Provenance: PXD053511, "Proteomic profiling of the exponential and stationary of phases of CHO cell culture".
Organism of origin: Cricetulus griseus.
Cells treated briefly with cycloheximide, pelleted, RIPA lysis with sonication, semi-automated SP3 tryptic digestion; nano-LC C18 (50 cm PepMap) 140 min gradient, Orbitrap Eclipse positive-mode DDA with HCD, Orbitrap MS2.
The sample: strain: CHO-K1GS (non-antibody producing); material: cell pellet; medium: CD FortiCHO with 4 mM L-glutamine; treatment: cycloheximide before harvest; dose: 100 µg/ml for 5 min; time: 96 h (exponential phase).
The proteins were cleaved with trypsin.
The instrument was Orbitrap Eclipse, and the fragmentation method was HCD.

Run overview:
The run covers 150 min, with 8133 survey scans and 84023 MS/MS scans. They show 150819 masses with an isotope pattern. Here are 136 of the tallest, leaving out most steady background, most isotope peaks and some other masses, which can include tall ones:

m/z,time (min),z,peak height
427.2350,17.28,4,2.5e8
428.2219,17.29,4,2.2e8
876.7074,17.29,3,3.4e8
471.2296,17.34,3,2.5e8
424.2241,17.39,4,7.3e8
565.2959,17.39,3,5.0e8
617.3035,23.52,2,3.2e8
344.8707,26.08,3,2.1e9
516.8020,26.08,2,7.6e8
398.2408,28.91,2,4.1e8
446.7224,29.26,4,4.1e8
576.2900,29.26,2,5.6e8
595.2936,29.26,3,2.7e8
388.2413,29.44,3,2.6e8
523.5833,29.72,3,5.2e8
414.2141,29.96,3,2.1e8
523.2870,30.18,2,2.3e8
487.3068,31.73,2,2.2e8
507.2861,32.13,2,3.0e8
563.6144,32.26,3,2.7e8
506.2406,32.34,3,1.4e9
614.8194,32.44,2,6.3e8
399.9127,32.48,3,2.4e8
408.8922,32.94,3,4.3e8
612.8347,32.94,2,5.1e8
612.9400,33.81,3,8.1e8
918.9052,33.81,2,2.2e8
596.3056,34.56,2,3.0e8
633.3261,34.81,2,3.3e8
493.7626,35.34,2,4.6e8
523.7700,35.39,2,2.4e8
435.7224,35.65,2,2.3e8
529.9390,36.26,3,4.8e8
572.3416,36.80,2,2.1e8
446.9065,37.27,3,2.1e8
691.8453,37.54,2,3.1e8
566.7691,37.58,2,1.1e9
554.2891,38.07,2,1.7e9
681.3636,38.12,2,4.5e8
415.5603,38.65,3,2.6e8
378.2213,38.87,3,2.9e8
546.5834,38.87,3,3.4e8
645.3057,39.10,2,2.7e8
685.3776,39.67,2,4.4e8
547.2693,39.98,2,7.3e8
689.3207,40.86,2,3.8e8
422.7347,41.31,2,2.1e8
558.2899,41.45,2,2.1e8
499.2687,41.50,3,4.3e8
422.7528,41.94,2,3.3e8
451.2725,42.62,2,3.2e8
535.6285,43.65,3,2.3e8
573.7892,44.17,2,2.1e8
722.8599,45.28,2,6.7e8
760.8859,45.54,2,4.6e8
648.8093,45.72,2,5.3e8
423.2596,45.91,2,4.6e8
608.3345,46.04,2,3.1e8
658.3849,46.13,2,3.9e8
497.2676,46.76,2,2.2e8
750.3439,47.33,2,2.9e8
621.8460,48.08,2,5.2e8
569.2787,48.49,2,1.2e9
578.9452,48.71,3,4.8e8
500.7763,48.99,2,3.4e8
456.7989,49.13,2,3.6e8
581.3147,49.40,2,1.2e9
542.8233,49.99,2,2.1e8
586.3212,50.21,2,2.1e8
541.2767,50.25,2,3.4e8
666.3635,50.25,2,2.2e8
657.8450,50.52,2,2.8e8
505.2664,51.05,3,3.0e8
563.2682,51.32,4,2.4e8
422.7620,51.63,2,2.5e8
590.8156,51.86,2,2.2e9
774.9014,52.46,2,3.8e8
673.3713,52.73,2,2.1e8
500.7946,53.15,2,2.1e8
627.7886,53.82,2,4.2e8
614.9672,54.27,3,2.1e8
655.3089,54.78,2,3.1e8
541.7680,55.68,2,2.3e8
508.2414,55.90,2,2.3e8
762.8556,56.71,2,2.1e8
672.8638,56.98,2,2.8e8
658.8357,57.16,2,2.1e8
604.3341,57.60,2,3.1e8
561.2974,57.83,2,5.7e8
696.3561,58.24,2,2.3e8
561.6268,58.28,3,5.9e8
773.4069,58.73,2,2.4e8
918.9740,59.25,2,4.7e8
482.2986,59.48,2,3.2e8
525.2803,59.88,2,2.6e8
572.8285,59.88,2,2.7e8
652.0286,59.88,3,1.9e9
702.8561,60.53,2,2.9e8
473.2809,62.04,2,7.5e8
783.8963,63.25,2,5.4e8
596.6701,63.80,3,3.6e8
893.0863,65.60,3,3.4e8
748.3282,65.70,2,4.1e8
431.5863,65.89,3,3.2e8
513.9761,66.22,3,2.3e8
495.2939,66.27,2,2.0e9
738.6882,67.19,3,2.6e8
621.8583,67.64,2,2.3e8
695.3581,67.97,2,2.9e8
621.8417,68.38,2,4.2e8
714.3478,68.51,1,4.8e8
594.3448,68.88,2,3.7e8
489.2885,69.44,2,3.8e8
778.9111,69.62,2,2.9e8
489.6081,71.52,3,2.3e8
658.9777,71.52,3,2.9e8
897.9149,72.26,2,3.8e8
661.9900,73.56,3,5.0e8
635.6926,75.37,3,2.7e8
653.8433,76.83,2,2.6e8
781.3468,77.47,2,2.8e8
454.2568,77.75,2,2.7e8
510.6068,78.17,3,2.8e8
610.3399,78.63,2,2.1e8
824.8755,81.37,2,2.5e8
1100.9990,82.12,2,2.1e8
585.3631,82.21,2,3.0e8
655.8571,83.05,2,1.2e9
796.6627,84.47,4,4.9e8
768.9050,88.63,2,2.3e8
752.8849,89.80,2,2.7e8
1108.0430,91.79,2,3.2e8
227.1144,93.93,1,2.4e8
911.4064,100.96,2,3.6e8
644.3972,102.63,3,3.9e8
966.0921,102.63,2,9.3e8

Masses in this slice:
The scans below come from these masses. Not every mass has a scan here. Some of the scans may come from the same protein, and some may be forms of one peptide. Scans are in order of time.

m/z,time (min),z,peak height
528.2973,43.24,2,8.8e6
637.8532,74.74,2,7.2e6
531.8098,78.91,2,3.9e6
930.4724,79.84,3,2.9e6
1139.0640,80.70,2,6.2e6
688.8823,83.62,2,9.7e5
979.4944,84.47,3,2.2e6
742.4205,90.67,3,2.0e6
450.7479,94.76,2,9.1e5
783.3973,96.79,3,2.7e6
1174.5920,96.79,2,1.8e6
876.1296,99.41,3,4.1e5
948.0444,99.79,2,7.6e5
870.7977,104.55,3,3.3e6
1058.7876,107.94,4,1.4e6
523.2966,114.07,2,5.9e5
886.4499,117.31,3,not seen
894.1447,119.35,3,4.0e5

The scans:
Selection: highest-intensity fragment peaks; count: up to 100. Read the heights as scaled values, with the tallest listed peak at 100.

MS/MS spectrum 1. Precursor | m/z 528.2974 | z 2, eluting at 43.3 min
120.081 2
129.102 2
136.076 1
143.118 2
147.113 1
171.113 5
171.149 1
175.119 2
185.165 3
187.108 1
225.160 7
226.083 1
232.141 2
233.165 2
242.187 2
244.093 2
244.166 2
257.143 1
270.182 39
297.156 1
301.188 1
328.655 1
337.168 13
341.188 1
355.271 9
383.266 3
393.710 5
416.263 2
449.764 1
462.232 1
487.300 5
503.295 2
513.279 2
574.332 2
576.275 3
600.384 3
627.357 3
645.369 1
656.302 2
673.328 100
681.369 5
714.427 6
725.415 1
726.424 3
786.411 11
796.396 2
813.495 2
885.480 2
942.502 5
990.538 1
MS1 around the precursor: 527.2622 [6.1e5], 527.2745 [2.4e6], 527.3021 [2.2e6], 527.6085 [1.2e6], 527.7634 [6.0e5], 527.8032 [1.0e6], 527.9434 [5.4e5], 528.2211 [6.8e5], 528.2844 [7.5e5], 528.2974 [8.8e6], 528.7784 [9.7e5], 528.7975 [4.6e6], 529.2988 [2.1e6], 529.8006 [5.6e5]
Possible sequences:
1) LGVIPNTEGR (very strong)
From: NADPH:adrenodoxin oxidoreductase, mitochondrial (Fdxr, A0A8C2LAK7)
Annotation: a2 (143.12), b2 (171.11), y1 (175.12), y2 (232.14), a3 (242.19), b3 (270.18), y6-NH3++ (328.66), y6++ (337.17), a4 (355.27), b4 (383.27), y7++ (393.71), y4 (462.23), y5 (576.28), y6-NH3 (656.30), y6 (673.33), y7 (786.41), y8 (885.48), y9 (942.50)
Likely co-fragmented peptide: ENVNLAQIR (2+, m/z 528.79): b2 (244.09), y3 (416.26), y4 (487.30), y5 (600.38), y6 (714.43), y7 (813.50)

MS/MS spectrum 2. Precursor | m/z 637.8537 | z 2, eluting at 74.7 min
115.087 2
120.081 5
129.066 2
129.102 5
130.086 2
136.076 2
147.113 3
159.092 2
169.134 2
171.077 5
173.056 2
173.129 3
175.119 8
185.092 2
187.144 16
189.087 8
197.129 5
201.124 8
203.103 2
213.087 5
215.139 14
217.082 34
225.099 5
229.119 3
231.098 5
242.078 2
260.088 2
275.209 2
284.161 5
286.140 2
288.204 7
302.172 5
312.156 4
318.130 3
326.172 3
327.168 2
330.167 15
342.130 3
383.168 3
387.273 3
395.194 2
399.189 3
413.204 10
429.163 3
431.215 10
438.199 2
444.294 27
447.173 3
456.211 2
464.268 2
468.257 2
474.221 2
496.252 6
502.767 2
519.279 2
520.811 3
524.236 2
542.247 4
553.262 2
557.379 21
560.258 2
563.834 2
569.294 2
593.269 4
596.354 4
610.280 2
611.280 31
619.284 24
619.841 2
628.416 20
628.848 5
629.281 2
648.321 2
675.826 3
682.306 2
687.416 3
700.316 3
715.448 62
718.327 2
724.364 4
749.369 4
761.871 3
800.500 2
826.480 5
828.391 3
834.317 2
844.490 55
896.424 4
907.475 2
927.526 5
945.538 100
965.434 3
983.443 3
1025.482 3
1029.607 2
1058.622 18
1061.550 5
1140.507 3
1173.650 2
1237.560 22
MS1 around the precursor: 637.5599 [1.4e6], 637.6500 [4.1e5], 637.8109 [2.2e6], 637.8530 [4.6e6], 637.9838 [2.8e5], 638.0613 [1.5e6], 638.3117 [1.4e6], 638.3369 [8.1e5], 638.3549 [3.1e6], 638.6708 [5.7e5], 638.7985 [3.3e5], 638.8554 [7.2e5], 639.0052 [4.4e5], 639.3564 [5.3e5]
Possible sequences:
1) TDITESALGVLR (very strong)
From: NADPH:adrenodoxin oxidoreductase, mitochondrial (Fdxr, A0A8C2LAK7)
Annotation: y1 (175.12), internal IT-CO (187.14), a2 (189.09), internal IT-H2O (197.13), internal DI-CO (201.12), internal TE-CO (203.10), internal TE-H2O (213.09), internal IT (215.14), b2 (217.08), internal DI (229.12), internal TE (231.10), y2 (288.20), a3 (302.17), b3-H2O (312.16), internal TES (318.13), b3 (330.17), y3 (387.27), b4-H2O (413.20), b4 (431.22), y4 (444.29), y9-H2O++ (464.27), y10-H2O++ (520.81), b5-H2O (542.25), y5 (557.38), b5 (560.26), y6 (628.42), precursor-H2O++ (628.85), b6-H2O (629.28), b7-H2O (700.32), y7 (715.45), b7 (718.33), y8-H2O (826.48), y8 (844.49), y9-H2O (927.53), y9 (945.54), y10 (1058.62), y11 (1173.65)
Likely co-fragmented peptide: HSTGIDIGDSLTIPDEFTEDEKK (4+, m/z 637.56): y1 (147.11), b2 (225.10), y2 (275.21), b4 (383.17), b5 (496.25), y4 (519.28), b6 (611.28), y5 (648.32), b7 (724.36), y6 (749.37), b10 (983.44), y8 (1025.48), y9 (1140.51), y10 (1237.56)

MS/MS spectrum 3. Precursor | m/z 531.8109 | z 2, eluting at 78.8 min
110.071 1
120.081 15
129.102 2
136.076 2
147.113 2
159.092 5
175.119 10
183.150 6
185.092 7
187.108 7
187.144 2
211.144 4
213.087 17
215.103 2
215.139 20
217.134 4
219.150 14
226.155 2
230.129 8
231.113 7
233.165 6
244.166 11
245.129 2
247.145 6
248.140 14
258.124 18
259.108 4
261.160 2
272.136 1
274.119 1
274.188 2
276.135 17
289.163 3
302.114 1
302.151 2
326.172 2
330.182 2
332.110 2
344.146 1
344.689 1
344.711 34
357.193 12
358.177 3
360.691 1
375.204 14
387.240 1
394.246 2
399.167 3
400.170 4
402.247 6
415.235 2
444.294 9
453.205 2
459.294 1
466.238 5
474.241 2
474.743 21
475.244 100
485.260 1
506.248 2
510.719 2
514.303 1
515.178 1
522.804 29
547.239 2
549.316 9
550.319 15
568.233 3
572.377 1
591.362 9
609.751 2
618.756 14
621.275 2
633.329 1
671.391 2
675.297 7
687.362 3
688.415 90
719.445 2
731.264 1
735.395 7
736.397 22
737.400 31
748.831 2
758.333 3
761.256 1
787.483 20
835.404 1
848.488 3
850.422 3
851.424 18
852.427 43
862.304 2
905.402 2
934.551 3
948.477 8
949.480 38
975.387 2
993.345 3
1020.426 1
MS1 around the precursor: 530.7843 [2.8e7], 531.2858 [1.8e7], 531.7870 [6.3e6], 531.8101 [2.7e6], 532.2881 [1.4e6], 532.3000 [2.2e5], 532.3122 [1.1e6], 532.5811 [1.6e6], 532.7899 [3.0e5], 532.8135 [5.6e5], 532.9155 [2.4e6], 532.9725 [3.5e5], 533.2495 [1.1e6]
Possible sequences:
1) QFVPFGLVR (very strong)
From: NADPH:adrenodoxin oxidoreductase, mitochondrial (Fdxr, A0A8C2LAK7)
Annotation: immonium F (120.08), y1 (175.12), a2 (248.14), b2-H2O (258.12), b2-NH3 (259.11), y2 (274.19), b2 (276.14), internal PFG (302.15), y6++ (344.71), b3-H2O (357.19), b3-NH3 (358.18), b3 (375.20), y7++ (394.25), internal PFGL (415.24), y4 (444.29), internal PFGLV (514.30), precursor-H2O++ (522.80), y5 (591.36), y6-NH3 (671.39), y6 (688.42), y7 (787.48), y8 (934.55)
Likely co-fragmented peptide: VFITDDFHDMMPK (3+, m/z 532.58): y1 (147.11), y2 (244.17), b2 (247.15), y4 (506.25), y5 (621.28), y6 (758.33), y7 (905.40), y8 (1020.43)

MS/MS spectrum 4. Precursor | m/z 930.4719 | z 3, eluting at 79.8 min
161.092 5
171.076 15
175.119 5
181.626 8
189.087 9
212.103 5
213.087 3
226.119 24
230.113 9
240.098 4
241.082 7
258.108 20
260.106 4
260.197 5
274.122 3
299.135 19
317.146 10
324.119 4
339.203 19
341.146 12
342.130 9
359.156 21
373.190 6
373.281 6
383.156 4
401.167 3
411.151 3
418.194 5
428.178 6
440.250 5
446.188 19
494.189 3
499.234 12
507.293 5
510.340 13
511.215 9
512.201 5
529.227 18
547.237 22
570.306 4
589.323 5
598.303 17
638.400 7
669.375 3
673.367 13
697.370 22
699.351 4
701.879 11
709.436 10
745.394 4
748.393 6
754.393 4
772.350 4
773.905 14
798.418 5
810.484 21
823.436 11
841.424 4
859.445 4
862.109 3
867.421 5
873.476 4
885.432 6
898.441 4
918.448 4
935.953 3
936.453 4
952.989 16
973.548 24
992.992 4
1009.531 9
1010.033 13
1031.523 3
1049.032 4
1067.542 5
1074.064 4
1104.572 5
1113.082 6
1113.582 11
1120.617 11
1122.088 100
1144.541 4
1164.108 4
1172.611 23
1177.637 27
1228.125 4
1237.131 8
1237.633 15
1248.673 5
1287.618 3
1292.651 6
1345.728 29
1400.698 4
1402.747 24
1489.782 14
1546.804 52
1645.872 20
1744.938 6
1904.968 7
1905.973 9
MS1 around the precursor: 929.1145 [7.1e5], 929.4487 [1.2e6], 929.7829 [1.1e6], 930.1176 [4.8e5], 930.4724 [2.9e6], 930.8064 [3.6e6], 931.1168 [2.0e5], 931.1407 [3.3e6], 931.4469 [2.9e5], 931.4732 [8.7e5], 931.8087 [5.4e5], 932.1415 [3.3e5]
Possible sequences:
1) STQETPQIC(+57.02)VVGSGPAGFYTAQHLLK (very strong)
From: NADPH:adrenodoxin oxidoreductase, mitochondrial (Fdxr, A0A8C2LAK7)
Annotation: a2 (161.09), b2-H2O (171.08), b2 (189.09), internal TQ-H2O (212.10), internal PQ (226.12), internal TQ (230.11), internal QE-H2O (240.10), internal QE (258.11), internal C(+57.02)V (260.11), y2 (260.20), internal IC(+57.02) (274.12), b3-H2O (299.14), b3 (317.15), internal PQI (339.20), internal TQE-H2O (341.15), internal TQE (359.16), internal IC(+57.02)V (373.19), y3 (373.28), a4 (418.19), b4-H2O (428.18), internal TPQI (440.25), b4 (446.19), internal PQIC(+57.02) (499.23), y4 (510.34), b5-H2O (529.23), b5 (547.24), y10++ (589.32), internal PQIC(+57.02)V (598.30), y5 (638.40), y12++ (673.37), internal PQIC(+57.02)VV (697.37), y13++ (701.88), y6 (709.44), y14++ (745.39), b7 (772.35), y15++ (773.91), y7 (810.48), y16++ (823.44), b8-H2O (867.42), b8 (885.43), y18++ (952.99), y8 (973.55), y19++ (1009.53), y19++ M+1 (1010.03), y21-H2O++ (1113.08), y21-NH3++ (1113.58), y9 (1120.62), y21++ (1122.09), b10 (1144.54), y22++ (1172.61), y10 (1177.64), y23-H2O++ (1228.13), y23++ (1237.13), y23++ M+1 (1237.63), y11 (1248.67), y24-NH3++ (1292.65), y12 (1345.73), y13 (1402.75), y14 (1489.78), y15 (1546.80), y16 (1645.87), y17 (1744.94), y18 (1904.97), y18 M+1 (1905.97)

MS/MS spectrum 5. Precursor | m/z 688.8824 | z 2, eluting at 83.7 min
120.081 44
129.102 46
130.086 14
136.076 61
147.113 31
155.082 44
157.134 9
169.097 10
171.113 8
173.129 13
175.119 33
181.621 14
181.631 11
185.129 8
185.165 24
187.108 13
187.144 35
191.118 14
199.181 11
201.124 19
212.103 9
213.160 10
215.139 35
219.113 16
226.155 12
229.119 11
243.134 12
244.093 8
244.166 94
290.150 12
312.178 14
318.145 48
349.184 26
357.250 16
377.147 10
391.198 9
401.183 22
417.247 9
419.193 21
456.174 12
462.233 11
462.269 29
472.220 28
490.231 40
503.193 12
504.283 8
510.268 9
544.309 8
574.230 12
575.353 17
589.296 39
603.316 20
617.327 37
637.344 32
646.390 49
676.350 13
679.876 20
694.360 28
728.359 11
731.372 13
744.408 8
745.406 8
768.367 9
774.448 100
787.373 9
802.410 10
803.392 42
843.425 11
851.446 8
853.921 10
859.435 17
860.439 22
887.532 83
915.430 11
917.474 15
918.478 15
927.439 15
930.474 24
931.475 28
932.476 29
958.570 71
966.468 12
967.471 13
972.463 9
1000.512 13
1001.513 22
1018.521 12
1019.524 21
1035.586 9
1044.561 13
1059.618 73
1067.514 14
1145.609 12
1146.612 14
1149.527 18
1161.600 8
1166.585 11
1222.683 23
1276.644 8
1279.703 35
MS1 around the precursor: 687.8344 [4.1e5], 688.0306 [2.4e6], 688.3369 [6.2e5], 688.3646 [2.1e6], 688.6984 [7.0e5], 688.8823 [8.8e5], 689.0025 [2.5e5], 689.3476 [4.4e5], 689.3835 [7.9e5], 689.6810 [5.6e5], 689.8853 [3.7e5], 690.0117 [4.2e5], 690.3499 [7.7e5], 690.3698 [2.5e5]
Possible sequences:
1) PGYTAIQALLSSR (very strong)
From: NADPH:adrenodoxin oxidoreductase, mitochondrial (Fdxr, A0A8C2LAK7)
Annotation: immonium Y (136.08), b2 (155.08), internal AI-CO (157.13), internal LS-CO (173.13), y1 (175.12), internal AI (185.13), internal LS (201.12), a3 (290.15), b3 (318.15), y3 (349.18), a4 (391.20), b4-H2O (401.18), b4 (419.19), a5 (462.23), y4 (462.27), b5-H2O (472.22), b5 (490.23), y5 (575.35), b6 (603.32), y6 (646.39), precursor-H2O++ (679.88), b7 (731.37), y7 (774.45), b8 (802.41), y8 (887.53), y9 (958.57), y10 (1059.62), y11 (1222.68), y12 (1279.70)

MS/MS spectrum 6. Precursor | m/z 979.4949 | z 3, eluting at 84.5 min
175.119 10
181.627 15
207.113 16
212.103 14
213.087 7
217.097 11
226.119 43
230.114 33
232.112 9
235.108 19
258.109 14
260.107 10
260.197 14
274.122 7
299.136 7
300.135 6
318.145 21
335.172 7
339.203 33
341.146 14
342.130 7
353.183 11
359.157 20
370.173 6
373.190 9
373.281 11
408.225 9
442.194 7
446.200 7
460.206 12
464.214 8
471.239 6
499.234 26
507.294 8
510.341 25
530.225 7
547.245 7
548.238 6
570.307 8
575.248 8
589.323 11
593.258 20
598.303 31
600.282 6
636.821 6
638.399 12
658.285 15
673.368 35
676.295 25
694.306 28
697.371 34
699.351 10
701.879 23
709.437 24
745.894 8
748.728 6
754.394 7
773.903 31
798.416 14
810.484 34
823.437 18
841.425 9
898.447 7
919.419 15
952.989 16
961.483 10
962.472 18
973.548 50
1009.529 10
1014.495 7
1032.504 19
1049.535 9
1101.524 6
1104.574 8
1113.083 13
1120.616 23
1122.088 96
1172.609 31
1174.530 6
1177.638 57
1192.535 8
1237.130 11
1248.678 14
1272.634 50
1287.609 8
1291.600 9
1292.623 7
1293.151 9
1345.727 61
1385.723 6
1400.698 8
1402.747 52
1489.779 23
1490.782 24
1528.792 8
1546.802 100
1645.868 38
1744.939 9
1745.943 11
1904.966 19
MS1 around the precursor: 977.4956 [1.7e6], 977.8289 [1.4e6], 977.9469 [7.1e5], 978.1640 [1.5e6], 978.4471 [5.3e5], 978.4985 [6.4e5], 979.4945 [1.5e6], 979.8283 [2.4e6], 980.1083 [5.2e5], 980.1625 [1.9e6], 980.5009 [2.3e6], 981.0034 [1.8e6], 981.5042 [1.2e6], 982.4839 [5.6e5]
Against scan 4, the neutral mass is about 147.07 Da heavier. Recurring here: scan 4's y16++, y17, y18, y18++, y19++, y21++, y22++ and y23++. Shifted by that mass: scan 4's b3 to 464.21 (b4 here), b4 to 593.26 (b5 here), b5 to 694.31 (b6 here), b7 to 919.42 (b8 here), b8 to 1032.50 (b9 here).
Possible sequences:
1) FSTQETPQIC(+57.02)VVGSGPAGFYTAQHLLK (very strong)
From: NADPH:adrenodoxin oxidoreductase, mitochondrial (Fdxr, A0A8C2LAK7)
Annotation: a2 (207.11), internal TQ-H2O (212.10), b2-H2O (217.10), internal PQ (226.12), internal TQ (230.11), internal C(+57.02)V-CO (232.11), b2 (235.11), internal QE (258.11), internal C(+57.02)V (260.11), y2 (260.20), internal IC(+57.02) (274.12), internal GSGP (299.14), b3-H2O (318.15), internal PQI (339.20), internal TQE-H2O (341.15), internal TQE (359.16), internal IC(+57.02)V (373.19), y3 (373.28), b4-H2O (446.20), internal TQET (460.21), b4 (464.21), internal PQIC(+57.02) (499.23), y4 (510.34), b5-H2O (575.25), y10++ (589.32), b5 (593.26), internal PQIC(+57.02)V (598.30), y5 (638.40), y12++ (673.37), b6-H2O (676.30), b6 (694.31), internal PQIC(+57.02)VV (697.37), y13++ (701.88), y6 (709.44), y15++ (773.90), y7 (810.48), y16++ (823.44), b8 (919.42), y18++ (952.99), y8 (973.55), y19++ (1009.53), b9-H2O (1014.50), b9 (1032.50), y21-H2O++ (1113.08), y9 (1120.62), y21++ (1122.09), y22++ (1172.61), b10-H2O (1174.53), y10 (1177.64), b10 (1192.54), y23++ (1237.13), y11 (1248.68), b11 (1291.60), y12 (1345.73), y13-NH3 (1385.72), y13 (1402.75), y14 (1489.78), y14 M+1 (1490.78), y15-H2O (1528.79), y15 (1546.80), y16 (1645.87), y17 (1744.94), y17 M+1 (1745.94), y18 (1904.97)

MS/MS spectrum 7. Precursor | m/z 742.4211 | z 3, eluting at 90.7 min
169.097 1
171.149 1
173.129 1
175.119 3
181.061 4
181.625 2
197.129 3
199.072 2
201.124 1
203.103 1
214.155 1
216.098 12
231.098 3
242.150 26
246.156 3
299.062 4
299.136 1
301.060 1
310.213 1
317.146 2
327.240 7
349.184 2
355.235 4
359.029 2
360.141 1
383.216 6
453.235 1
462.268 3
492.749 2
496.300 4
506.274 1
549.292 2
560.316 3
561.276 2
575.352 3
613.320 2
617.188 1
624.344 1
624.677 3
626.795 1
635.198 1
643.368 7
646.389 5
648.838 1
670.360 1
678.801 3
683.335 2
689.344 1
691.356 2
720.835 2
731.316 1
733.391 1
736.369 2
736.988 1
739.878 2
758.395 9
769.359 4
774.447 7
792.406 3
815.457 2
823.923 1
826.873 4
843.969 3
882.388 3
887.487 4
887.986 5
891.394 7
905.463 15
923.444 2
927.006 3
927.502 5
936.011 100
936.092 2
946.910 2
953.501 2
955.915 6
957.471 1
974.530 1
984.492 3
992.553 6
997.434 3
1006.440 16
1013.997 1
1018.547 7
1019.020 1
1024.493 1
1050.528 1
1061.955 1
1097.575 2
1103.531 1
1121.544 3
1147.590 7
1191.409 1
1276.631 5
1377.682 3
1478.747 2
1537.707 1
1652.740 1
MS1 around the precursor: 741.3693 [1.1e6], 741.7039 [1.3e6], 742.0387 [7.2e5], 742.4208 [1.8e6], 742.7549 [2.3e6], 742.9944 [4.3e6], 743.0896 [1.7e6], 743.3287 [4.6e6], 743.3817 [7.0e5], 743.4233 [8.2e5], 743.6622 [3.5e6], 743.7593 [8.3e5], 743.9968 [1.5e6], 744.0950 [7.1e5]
Relative to scan 5, the neutral mass is about 848.49 Da heavier. Recurring here: that scan's y1, y3, y4, y5, y6 and y7.
Possible sequences:
1) AGLLPSGPRPGYTAIQALLSSR (very strong)
From: NADPH:adrenodoxin oxidoreductase, mitochondrial (Fdxr, A0A8C2LAK7)
Annotation: internal LS-CO (173.13), y1 (175.12), internal LS (201.12), a3 (214.16), b3 (242.15), a4 (327.24), y3 (349.18), b4 (355.24), y4 (462.27), y5 (575.35), y6 (646.39), y7 (774.45), y15++ (815.46), y16++ (843.97), y17++ (887.49), y17++ M+1 (887.99), y18-H2O++ (927.01), y18-NH3++ (927.50), y18++ (936.01), y19++ (992.55)
Likely co-fragmented peptide: APGSSYPPHMQVLLPALSPTMTMGTVQR (4+, m/z 742.63): b2 (169.10), y5 (560.32), y6 (691.36), y7 (792.41), y8 (923.44), y9 (1024.49), y10 (1121.54), b14 (1478.75)

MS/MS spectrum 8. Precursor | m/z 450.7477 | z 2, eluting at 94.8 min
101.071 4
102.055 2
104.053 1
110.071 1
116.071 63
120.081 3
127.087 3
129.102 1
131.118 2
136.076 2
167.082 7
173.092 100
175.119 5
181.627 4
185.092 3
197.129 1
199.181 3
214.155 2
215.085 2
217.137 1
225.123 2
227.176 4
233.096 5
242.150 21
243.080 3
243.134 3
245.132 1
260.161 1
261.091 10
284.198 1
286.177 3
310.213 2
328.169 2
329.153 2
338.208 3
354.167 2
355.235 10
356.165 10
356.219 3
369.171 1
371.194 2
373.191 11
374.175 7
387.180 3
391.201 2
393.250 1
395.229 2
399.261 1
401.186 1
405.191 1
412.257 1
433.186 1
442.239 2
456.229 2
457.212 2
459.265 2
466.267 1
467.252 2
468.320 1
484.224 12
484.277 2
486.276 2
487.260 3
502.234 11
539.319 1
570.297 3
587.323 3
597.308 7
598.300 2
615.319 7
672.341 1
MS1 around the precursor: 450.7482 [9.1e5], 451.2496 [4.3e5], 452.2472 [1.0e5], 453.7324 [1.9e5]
Possible sequences:
1) EMLQLLGP (very strong)
From: NADPH:adrenodoxin oxidoreductase, mitochondrial (Fdxr, A0A8C2LAK7)
Annotation: immonium Q (101.07), a1 (102.06), immonium M (104.05), y1 (116.07), y2 (173.09), internal LL-CO (199.18), internal LQ-CO (214.16), internal ML-CO (217.14), internal LL (227.18), a2 (233.10), internal LQ (242.15), b2-H2O (243.08), internal ML (245.13), b2 (261.09), internal LLG (284.20), y3 (286.18), internal LQL (355.24), b3-H2O (356.17), internal MLQ (373.19), b3 (374.18), y4 (399.26), internal QLLG (412.26), precursor-NH3++ (442.24), internal LQLL (468.32), b4-H2O (484.22), internal MLQL (486.28), b4 (502.23), a5 (587.32), b5-H2O (597.31), b5 (615.32)

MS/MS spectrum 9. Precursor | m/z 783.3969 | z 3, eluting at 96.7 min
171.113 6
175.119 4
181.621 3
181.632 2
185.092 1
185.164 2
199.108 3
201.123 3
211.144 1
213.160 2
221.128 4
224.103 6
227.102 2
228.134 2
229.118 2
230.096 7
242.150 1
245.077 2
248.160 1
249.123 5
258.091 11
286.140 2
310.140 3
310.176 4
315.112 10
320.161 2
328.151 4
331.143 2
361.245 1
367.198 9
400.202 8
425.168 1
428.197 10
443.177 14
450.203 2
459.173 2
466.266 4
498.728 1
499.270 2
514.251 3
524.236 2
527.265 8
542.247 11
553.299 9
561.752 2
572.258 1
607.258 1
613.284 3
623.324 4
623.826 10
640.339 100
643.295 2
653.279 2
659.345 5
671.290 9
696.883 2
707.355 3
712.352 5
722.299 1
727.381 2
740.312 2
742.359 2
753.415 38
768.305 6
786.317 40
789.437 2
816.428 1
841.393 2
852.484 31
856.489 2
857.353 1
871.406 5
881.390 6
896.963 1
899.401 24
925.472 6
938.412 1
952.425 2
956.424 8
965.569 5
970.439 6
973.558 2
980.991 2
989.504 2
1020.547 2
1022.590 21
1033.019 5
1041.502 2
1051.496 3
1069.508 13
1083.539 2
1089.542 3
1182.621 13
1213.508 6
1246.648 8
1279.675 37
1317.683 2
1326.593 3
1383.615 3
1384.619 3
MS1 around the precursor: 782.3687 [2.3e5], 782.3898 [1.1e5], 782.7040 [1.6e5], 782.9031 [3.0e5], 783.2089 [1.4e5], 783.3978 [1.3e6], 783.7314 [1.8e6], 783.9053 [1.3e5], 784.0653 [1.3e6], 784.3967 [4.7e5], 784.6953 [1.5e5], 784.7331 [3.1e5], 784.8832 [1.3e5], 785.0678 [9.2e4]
Possible sequences:
1) AVPTEDVEDIPC(+57.02)GLVLSSVGYK (very strong)
From: NADPH:adrenodoxin oxidoreductase, mitochondrial (Fdxr, A0A8C2LAK7)
Annotation: b2 (171.11), internal LV-CO (185.16), internal PT (199.11), internal LS (201.12), internal IP (211.14), internal LV (213.16), internal VE (229.12), internal PC(+57.02)-CO (230.10), internal ED (245.08), internal PC(+57.02) (258.09), internal PTE-H2O (310.14), y2 (310.18), internal PC(+57.02)G (315.11), internal VGY (320.16), internal PTE (328.15), internal C(+57.02)GL (331.14), y3 (367.20), internal IPC(+57.02)G (428.20), internal PTED (443.18), internal DVED (459.17), y4 (466.27), internal PC(+57.02)GLV (527.27), internal PTEDV (542.25), y5 (553.30), b6 (613.28), internal PTEDVE (671.29), y13++ (696.88), b7 (712.35), y7 (753.42), b8 (841.39), y8 (852.48), b9-H2O (938.41), b9 (956.42), y9 (965.57), y10 (1022.59), b10-H2O (1051.50), b10 (1069.51), y20++ (1089.54), y11 (1182.62), y12 (1279.68), b12 (1326.59), b13 (1383.62), b13 M+1 (1384.62)

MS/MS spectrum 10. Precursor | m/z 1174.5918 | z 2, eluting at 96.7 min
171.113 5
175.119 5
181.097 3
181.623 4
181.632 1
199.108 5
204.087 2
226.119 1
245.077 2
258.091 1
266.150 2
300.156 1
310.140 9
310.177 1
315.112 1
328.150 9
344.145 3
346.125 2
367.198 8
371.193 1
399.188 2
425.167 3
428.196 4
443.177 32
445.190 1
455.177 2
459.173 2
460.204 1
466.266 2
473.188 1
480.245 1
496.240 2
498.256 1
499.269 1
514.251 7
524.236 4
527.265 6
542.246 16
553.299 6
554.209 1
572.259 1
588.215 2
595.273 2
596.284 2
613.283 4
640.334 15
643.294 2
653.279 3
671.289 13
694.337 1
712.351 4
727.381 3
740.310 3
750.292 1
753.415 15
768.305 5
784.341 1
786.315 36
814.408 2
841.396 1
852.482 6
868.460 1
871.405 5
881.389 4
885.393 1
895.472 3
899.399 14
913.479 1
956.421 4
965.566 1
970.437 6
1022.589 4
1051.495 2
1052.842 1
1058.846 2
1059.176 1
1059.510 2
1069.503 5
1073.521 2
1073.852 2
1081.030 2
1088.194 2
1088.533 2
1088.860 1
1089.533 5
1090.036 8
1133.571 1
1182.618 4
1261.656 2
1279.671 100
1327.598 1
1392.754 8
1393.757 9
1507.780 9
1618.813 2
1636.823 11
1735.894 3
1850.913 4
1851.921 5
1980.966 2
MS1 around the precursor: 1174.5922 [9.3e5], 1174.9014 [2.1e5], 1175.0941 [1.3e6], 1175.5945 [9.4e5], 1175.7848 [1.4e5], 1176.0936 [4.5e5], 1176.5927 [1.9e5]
Same neutral mass as scan 9, in a different charge state and at about the same time. Recurring here: that scan's y5, y7, y8, y9, y10, y11, y12 and y20++.
Possible sequences:
1) AVPTEDVEDIPC(+57.02)GLVLSSVGYK (very strong)
From: NADPH:adrenodoxin oxidoreductase, mitochondrial (Fdxr, A0A8C2LAK7)
Annotation: b2 (171.11), internal PT-H2O (181.10), internal PT (199.11), internal ED (245.08), internal PC(+57.02) (258.09), internal PTE-H2O (310.14), y2 (310.18), internal PC(+57.02)G (315.11), internal PTE (328.15), internal EDV (344.15), internal TED (346.13), y3 (367.20), internal IPC(+57.02)G (428.20), internal PTED (443.18), internal TEDV (445.19), internal DVED (459.17), y4 (466.27), internal EDVE (473.19), b5-H2O (480.25), b5 (498.26), internal PC(+57.02)GLV (527.27), internal PTEDV (542.25), y5 (553.30), b6-H2O (595.27), b6 (613.28), y6 (640.33), internal PTEDVE (671.29), b7-H2O (694.34), b7 (712.35), y7 (753.42), b8 (841.40), y8 (852.48), b9 (956.42), y9 (965.57), y10 (1022.59), b10-H2O (1051.50), b10 (1069.50), y20-NH3++ (1081.03), y20++ (1089.53), y20++ M+1 (1090.04), y11 (1182.62), y12-H2O (1261.66), y12 (1279.67), y13 (1392.75), y13 M+1 (1393.76), y14 (1507.78), y15-H2O (1618.81), y15 (1636.82), y16 (1735.89), y17 (1850.91), y17 M+1 (1851.92)

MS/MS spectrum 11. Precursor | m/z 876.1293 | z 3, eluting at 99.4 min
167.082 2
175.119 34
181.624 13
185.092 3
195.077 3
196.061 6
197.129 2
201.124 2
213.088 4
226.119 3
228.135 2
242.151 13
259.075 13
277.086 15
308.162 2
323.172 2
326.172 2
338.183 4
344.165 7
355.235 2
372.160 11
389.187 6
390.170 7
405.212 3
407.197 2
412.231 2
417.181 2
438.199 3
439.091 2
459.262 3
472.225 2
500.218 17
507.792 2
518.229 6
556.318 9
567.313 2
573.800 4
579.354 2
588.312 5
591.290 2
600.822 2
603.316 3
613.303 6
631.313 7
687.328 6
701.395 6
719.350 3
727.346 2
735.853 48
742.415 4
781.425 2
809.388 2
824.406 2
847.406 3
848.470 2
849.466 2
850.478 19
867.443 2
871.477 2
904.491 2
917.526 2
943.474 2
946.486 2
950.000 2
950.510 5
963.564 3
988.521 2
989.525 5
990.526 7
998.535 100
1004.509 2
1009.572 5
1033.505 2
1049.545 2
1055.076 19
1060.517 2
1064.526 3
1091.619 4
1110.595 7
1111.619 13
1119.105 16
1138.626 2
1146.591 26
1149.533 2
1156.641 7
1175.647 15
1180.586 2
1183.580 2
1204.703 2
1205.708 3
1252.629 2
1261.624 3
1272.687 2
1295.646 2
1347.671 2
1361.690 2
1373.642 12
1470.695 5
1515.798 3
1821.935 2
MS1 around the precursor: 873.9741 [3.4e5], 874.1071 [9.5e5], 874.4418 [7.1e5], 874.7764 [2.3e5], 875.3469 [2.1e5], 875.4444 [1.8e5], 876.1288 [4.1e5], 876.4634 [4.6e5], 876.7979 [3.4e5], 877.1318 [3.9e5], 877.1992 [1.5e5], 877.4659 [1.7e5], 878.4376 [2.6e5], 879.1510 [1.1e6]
Possible sequences:
1) EM(+15.99)IQLPGTRPILDPSNFLGLQDR (very strong)
From: NADPH:adrenodoxin oxidoreductase, mitochondrial (Fdxr, A0A8C2LAK7)
Annotation: internal PS-H2O (167.08), y1 (175.12), internal PS (185.09), b2-CH4SO (213.09), internal IQ (242.15), b2-H2O (259.08), b2 (277.09), b3-CH4SO (326.17), internal IQL (355.24), b3-H2O (372.16), internal M(+15.99)IQ (389.19), b3 (390.17), internal PGTR (412.23), b4-H2O (500.22), b4 (518.23), b5-CH4SO (567.31), y10++ (573.80), y5 (588.31), a5 (603.32), b5-H2O (613.30), b5 (631.31), y6 (701.40), y7 (848.47), y18-H2O++ (989.53), y18++ (998.54), y9 (1049.55), y19++ (1055.08), y20-NH3++ (1110.60), y20++ (1119.11), y10 (1146.59), y21++ (1175.65), y11 (1261.62)
Likely co-fragmented peptide: LTGPPIYPVAFPPQDSVQQWTER (3+, m/z 876.12): y3 (405.21), b6 (579.35), y4 (591.29), y5 (719.35), b7 (742.42), y6 (847.41), b10 (1009.57), y8 (1033.51), b11 (1156.64), y11 (1373.64), y12 (1470.70)

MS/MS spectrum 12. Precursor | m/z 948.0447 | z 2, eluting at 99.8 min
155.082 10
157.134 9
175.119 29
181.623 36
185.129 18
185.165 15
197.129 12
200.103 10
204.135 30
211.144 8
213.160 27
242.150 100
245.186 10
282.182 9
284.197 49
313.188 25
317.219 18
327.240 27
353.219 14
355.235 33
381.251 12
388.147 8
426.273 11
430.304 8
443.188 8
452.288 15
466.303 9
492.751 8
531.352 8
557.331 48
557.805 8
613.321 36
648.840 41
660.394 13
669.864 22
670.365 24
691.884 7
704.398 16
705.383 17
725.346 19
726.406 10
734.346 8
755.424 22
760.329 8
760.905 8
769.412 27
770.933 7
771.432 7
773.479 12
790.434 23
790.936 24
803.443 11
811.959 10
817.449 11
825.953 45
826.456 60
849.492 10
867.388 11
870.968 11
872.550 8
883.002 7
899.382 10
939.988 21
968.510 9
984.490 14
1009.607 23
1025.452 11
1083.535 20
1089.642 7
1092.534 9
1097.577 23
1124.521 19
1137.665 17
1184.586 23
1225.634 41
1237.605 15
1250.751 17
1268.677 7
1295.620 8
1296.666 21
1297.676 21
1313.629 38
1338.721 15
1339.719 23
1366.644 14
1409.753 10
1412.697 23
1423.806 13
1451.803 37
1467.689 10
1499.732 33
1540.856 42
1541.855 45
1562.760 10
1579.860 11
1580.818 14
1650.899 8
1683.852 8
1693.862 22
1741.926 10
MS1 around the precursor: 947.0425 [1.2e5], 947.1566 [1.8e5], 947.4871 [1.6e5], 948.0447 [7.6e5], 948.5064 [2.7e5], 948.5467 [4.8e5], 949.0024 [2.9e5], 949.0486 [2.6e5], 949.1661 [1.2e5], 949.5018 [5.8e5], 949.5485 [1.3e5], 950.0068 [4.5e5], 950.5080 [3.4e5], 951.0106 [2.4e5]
Relative to scan 7, the neutral mass is about 330.17 Da lighter. Shared peaks include that scan's b3 and b4. Moved by the same mass, divided by the ion's charge: that scan's y5 to 245.19 (y2 here), y18++ to 770.93 (y15++ here).
Possible sequences:
1) AGLLPSGPRPGYTAIQALL (strong)
From: NADPH:adrenodoxin oxidoreductase, mitochondrial (Fdxr, A0A8C2LAK7)
Annotation: b3 (242.15), y2 (245.19), internal GLL (284.20), internal AIQ (313.19), a4 (327.24), b4 (355.24), internal GLLP (381.25), y4-H2O (426.27), b5 (452.29), b14++ (669.86), b14++ M+1 (670.37), b15++ (726.41), y15++ (770.93), y15++ M+1 (771.43), b16++ (790.43), b16++ M+1 (790.94), b17++ (825.95), b17++ M+1 (826.46), b9 (849.49), b14 (1338.72), b14 M+1 (1339.72), a15 (1423.81), b15 (1451.80), y15 (1540.86), y15 M+1 (1541.86), b16 (1579.86), b17 (1650.90)

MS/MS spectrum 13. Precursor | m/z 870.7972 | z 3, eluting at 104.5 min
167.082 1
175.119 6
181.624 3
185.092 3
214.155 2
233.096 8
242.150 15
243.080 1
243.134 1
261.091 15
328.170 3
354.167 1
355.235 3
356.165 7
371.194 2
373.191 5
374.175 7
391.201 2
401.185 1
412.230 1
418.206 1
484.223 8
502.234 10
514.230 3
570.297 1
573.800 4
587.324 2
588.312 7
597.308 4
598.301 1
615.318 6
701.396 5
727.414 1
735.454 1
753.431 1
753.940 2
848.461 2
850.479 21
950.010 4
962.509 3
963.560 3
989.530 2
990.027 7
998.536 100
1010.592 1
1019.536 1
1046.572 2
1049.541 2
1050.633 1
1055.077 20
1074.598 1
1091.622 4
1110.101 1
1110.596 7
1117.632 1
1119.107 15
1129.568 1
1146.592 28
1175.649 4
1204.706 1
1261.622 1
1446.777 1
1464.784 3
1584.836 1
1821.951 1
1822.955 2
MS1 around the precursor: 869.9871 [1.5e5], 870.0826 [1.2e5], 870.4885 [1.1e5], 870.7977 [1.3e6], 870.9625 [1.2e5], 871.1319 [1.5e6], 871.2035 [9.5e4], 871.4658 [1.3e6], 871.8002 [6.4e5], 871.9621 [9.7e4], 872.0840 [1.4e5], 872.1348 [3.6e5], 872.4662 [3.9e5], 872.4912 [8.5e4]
Relative to scan 11, this peptide measures about 16.00 Da lighter. Recurring here: scan 11's y9, y10, y10++, y11, y18++, y19++, y20++ and y21++. Shifted by that mass: that scan's b2 to 261.09, b3 to 374.18, b4 to 502.23, b5 to 615.32.
Possible sequences:
1) EMIQLPGTRPILDPSNFLGLQDR (very strong)
From: NADPH:adrenodoxin oxidoreductase, mitochondrial (Fdxr, A0A8C2LAK7)
Annotation: internal PS-H2O (167.08), y1 (175.12), internal PS (185.09), internal IQ-CO (214.16), a2 (233.10), internal IQ (242.15), b2-H2O (243.08), b2 (261.09), internal IQL (355.24), b3-H2O (356.17), internal MIQ (373.19), b3 (374.18), internal PGTR (412.23), y3 (418.21), b4-H2O (484.22), b4 (502.23), y5-H2O (570.30), y10++ (573.80), a5 (587.32), y5 (588.31), b5-H2O (597.31), b5 (615.32), y6 (701.40), y7 (848.46), y17++ (950.01), y8 (962.51), y18-H2O++ (989.53), y18-NH3++ (990.03), y18++ (998.54), y19-NH3++ (1046.57), y9 (1049.54), y19++ (1055.08), y20-H2O++ (1110.10), y20-NH3++ (1110.60), y20++ (1119.11), y10-NH3 (1129.57), y10 (1146.59), y21++ (1175.65), y11 (1261.62), b13-H2O (1446.78), b13 (1464.78), y14 (1584.84)

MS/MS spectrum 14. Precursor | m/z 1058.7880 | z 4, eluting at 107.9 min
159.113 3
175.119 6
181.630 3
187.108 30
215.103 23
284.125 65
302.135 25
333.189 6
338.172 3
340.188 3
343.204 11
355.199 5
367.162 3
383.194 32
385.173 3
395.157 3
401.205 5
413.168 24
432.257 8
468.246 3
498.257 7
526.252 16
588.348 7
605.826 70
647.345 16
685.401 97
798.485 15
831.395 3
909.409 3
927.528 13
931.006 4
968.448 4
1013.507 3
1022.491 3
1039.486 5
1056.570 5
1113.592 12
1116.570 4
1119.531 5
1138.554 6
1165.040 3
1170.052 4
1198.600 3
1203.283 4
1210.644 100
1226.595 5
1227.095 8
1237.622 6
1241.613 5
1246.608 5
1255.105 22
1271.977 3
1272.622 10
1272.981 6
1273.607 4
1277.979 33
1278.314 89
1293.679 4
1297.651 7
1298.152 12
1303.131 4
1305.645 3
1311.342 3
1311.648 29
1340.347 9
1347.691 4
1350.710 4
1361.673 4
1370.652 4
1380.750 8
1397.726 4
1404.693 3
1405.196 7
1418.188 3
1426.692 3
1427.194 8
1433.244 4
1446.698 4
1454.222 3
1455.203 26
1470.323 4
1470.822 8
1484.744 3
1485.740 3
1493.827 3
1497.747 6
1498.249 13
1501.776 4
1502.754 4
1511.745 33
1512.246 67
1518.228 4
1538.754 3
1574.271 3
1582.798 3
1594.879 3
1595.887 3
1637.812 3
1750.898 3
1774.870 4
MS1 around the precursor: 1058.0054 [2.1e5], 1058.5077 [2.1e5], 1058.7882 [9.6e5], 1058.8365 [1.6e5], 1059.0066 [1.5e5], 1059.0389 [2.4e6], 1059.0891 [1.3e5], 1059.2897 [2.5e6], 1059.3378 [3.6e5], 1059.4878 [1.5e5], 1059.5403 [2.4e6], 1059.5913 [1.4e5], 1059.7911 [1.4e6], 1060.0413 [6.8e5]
Possible sequences:
1) DVSVPELQEAYHAVVLSYGAEDHQTLGIPGEELPGVVSAR (very strong)
From: NADPH:adrenodoxin oxidoreductase, mitochondrial (Fdxr, A0A8C2LAK7)
Annotation: y1 (175.12), a2 (187.11), b2 (215.10), b3-H2O (284.13), b3 (302.14), y3 (333.19), internal PEL (340.19), y7++ (343.20), b4-H2O (383.19), b4 (401.21), internal PGEE (413.17), y4 (432.26), internal PELQ (468.25), b5 (498.26), internal PGEEL (526.25), y6 (588.35), y12++ (605.83), y7 (685.40), y8 (798.49), y9 (927.53), y10 (1056.57), y11 (1113.59), y22++ (1116.57), y12 (1210.64), y24++ (1241.61), y36+++ (1277.98), y36+++ M+1 (1278.31), y25++ (1298.15), y26++ (1347.69), y14 (1380.75), b26-NH3++ (1418.19), b26++ (1426.69), b26++ M+1 (1427.19), b27-NH3++ (1446.70), b27++ (1455.20), y15 (1493.83), b28++ (1511.75), b28++ M+1 (1512.25), b14 (1538.75), y30++ (1582.80), y16 (1594.88), y16 M+1 (1595.89), b15 (1637.81), b16 (1750.90)

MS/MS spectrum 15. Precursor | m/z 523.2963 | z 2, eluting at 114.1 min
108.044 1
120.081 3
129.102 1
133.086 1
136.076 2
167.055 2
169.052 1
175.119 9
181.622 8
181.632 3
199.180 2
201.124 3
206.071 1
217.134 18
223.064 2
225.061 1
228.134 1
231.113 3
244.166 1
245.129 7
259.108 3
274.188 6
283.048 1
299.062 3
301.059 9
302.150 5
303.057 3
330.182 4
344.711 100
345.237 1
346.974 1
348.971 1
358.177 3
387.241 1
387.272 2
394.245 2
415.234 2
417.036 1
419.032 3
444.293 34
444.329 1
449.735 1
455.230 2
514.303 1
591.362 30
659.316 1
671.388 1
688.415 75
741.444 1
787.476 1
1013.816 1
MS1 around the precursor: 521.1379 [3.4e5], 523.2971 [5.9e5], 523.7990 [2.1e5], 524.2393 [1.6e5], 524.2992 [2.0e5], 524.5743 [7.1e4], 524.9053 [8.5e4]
Relative to scan 3, this peptide measures about 17.03 Da lighter. Recurring here: that scan's y1, y2, y4, y5, y6, y6++, y7 and y7++. Moved by the same mass: scan 3's b2 to 259.11, b3 to 358.18.
Possible sequences:
1) (-17.03)-QFVPFGLVR (very strong)
From: NADPH:adrenodoxin oxidoreductase, mitochondrial (Fdxr, A0A8C2LAK7)
Annotation: immonium F (120.08), y1 (175.12), internal PF-CO (217.13), a2 (231.11), internal PF (245.13), b2 (259.11), y2 (274.19), internal PFG (302.15), a3 (330.18), y6++ (344.71), b3 (358.18), y3 (387.27), y7++ (394.25), internal PFGL (415.23), y4 (444.29), b4 (455.23), internal PFGLV (514.30), y5 (591.36), b6 (659.32), y6-NH3 (671.39), y6 (688.42), y7 (787.48)

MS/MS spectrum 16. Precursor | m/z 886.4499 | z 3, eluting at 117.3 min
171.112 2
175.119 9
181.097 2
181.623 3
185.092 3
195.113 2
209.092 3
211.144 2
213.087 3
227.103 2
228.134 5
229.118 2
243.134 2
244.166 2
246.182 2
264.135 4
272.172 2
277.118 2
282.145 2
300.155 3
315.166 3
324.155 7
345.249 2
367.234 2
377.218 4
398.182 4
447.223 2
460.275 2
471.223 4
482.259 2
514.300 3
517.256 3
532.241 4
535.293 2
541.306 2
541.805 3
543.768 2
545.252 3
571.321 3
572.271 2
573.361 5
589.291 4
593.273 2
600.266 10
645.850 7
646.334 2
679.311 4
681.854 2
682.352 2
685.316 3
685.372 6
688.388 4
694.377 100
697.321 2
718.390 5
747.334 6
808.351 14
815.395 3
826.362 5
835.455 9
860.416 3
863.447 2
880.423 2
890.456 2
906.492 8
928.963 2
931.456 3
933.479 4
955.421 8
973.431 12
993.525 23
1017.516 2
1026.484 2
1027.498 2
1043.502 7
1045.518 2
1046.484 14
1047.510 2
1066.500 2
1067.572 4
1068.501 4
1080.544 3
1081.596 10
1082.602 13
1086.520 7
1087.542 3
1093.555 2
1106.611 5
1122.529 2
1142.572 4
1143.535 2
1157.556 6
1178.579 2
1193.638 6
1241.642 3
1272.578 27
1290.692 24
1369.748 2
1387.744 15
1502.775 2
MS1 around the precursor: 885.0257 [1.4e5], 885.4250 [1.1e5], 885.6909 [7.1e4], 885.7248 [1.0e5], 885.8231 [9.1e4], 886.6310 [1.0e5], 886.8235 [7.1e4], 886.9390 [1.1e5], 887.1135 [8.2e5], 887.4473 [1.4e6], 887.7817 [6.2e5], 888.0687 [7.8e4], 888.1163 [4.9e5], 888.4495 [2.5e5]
Possible sequences: unassigned
Part of the spectrum fits: EPPPEFEFIADPPSISAFDLDVVK (3+, m/z 887.11): b2 (227.10), y2 (246.18), b3 (324.16), y3 (345.25), y4 (460.28), y5 (573.36), y6 (688.39), b6 (697.32), b7 (826.36), y7 (835.46), y8 (906.49), b8 (973.43), y9 (993.53), b9 (1086.52), y10 (1106.61), b10 (1157.56), y11 (1193.64), b11 (1272.58), y12 (1290.69), y13 (1387.74), y14 (1502.78)

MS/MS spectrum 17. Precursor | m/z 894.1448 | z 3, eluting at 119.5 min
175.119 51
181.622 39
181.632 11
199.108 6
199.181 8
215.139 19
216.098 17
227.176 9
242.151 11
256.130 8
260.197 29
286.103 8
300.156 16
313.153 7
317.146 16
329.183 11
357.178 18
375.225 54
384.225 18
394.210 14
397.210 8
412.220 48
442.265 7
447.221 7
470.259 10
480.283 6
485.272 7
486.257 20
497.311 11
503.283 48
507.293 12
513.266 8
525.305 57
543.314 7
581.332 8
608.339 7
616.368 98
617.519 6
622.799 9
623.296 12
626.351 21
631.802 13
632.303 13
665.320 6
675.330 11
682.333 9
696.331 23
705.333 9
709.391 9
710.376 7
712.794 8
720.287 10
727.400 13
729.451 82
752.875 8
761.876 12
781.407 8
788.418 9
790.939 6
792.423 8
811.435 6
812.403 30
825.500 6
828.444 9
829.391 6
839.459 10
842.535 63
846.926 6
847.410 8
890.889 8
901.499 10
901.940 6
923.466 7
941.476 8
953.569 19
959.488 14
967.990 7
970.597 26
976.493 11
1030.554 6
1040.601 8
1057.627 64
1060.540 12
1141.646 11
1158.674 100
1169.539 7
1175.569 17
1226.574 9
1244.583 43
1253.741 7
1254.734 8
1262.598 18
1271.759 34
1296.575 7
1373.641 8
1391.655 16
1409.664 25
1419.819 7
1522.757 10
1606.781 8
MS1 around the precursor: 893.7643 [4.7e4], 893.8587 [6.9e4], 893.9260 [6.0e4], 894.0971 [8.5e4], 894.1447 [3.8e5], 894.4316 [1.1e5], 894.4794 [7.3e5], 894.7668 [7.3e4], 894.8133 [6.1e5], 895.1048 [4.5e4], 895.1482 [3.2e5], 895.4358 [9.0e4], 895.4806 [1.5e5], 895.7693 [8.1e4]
Possible sequences:
1) GPTGVITTTMTDSFLTSQLLLQDLK (strong)
From: NADPH:adrenodoxin oxidoreductase, mitochondrial (Fdxr, A0A8C2LAK7)
Annotation: internal PT (199.11), internal LL-CO (199.18), internal IT (215.14), internal SQ (216.10), internal LL (227.18), internal QL (242.15), b3 (256.13), y2 (260.20), b4 (313.15), internal TSQ (317.15), internal SQL (329.18), internal LQD (357.18), y3 (375.23), a5 (384.23), b5-H2O (394.21), b5 (412.22), internal SQLL (442.27), internal LLQD (470.26), y4-H2O (485.27), y4-NH3 (486.26), a6 (497.31), y4 (503.28), b6-H2O (507.29), b6 (525.31), b7-H2O (608.34), y5 (616.37), b7 (626.35), b8-H2O (709.39), b8 (727.40), y6 (729.45), b9 (828.44), y7 (842.54), b10-H2O (941.48), y8-NH3 (953.57), b10 (959.49), y8 (970.60), y9-NH3 (1040.60), y9 (1057.63), b11 (1060.54), y10-NH3 (1141.65), y10 (1158.67), b12 (1175.57), b13-H2O (1244.58), y11-H2O (1253.74), y11-NH3 (1254.73), b13 (1262.60), y11 (1271.76), b14-H2O (1391.66), b14 (1409.66), b15 (1522.76)

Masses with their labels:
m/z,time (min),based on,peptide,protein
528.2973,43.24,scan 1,LGVIPNTEGR,Fdxr
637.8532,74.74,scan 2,TDITESALGVLR,Fdxr
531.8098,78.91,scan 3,QFVPFGLVR,Fdxr
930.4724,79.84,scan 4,STQETPQIC(+57.02)VVGSGPAGFYTAQHLLK,Fdxr
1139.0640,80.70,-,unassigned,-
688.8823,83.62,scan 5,PGYTAIQALLSSR,Fdxr
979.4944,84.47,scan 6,FSTQETPQIC(+57.02)VVGSGPAGFYTAQHLLK,Fdxr
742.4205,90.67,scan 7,AGLLPSGPRPGYTAIQALLSSR,Fdxr
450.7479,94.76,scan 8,EMLQLLGP,Fdxr
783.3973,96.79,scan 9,AVPTEDVEDIPC(+57.02)GLVLSSVGYK,Fdxr
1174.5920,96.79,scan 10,AVPTEDVEDIPC(+57.02)GLVLSSVGYK,Fdxr
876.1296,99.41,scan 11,EM(+15.99)IQLPGTRPILDPSNFLGLQDR,Fdxr
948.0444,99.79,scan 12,AGLLPSGPRPGYTAIQALL,Fdxr
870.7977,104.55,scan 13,EMIQLPGTRPILDPSNFLGLQDR,Fdxr
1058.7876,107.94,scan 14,DVSVPELQEAYHAVVLSYGAEDHQTLGIPGEELPGVVSAR,Fdxr
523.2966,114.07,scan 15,(-17.03)-QFVPFGLVR,Fdxr
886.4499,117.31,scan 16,unassigned,-
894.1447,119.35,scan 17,GPTGVITTTMTDSFLTSQLLLQDLK,Fdxr

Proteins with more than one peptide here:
- Scans 1, 2, 3, 4, 5, 6, 7, 8, 9, 10, 11, 12, 13, 14, 15 and 17: 13 peptides of NADPH:adrenodoxin oxidoreductase, mitochondrial (Fdxr, A0A8C2LAK7). These scans cover residues 34-60, 73-81, 118-157, 207-218, 245-267, 344-365, 379-388, 404-450 and 486-493 of its 493 residues.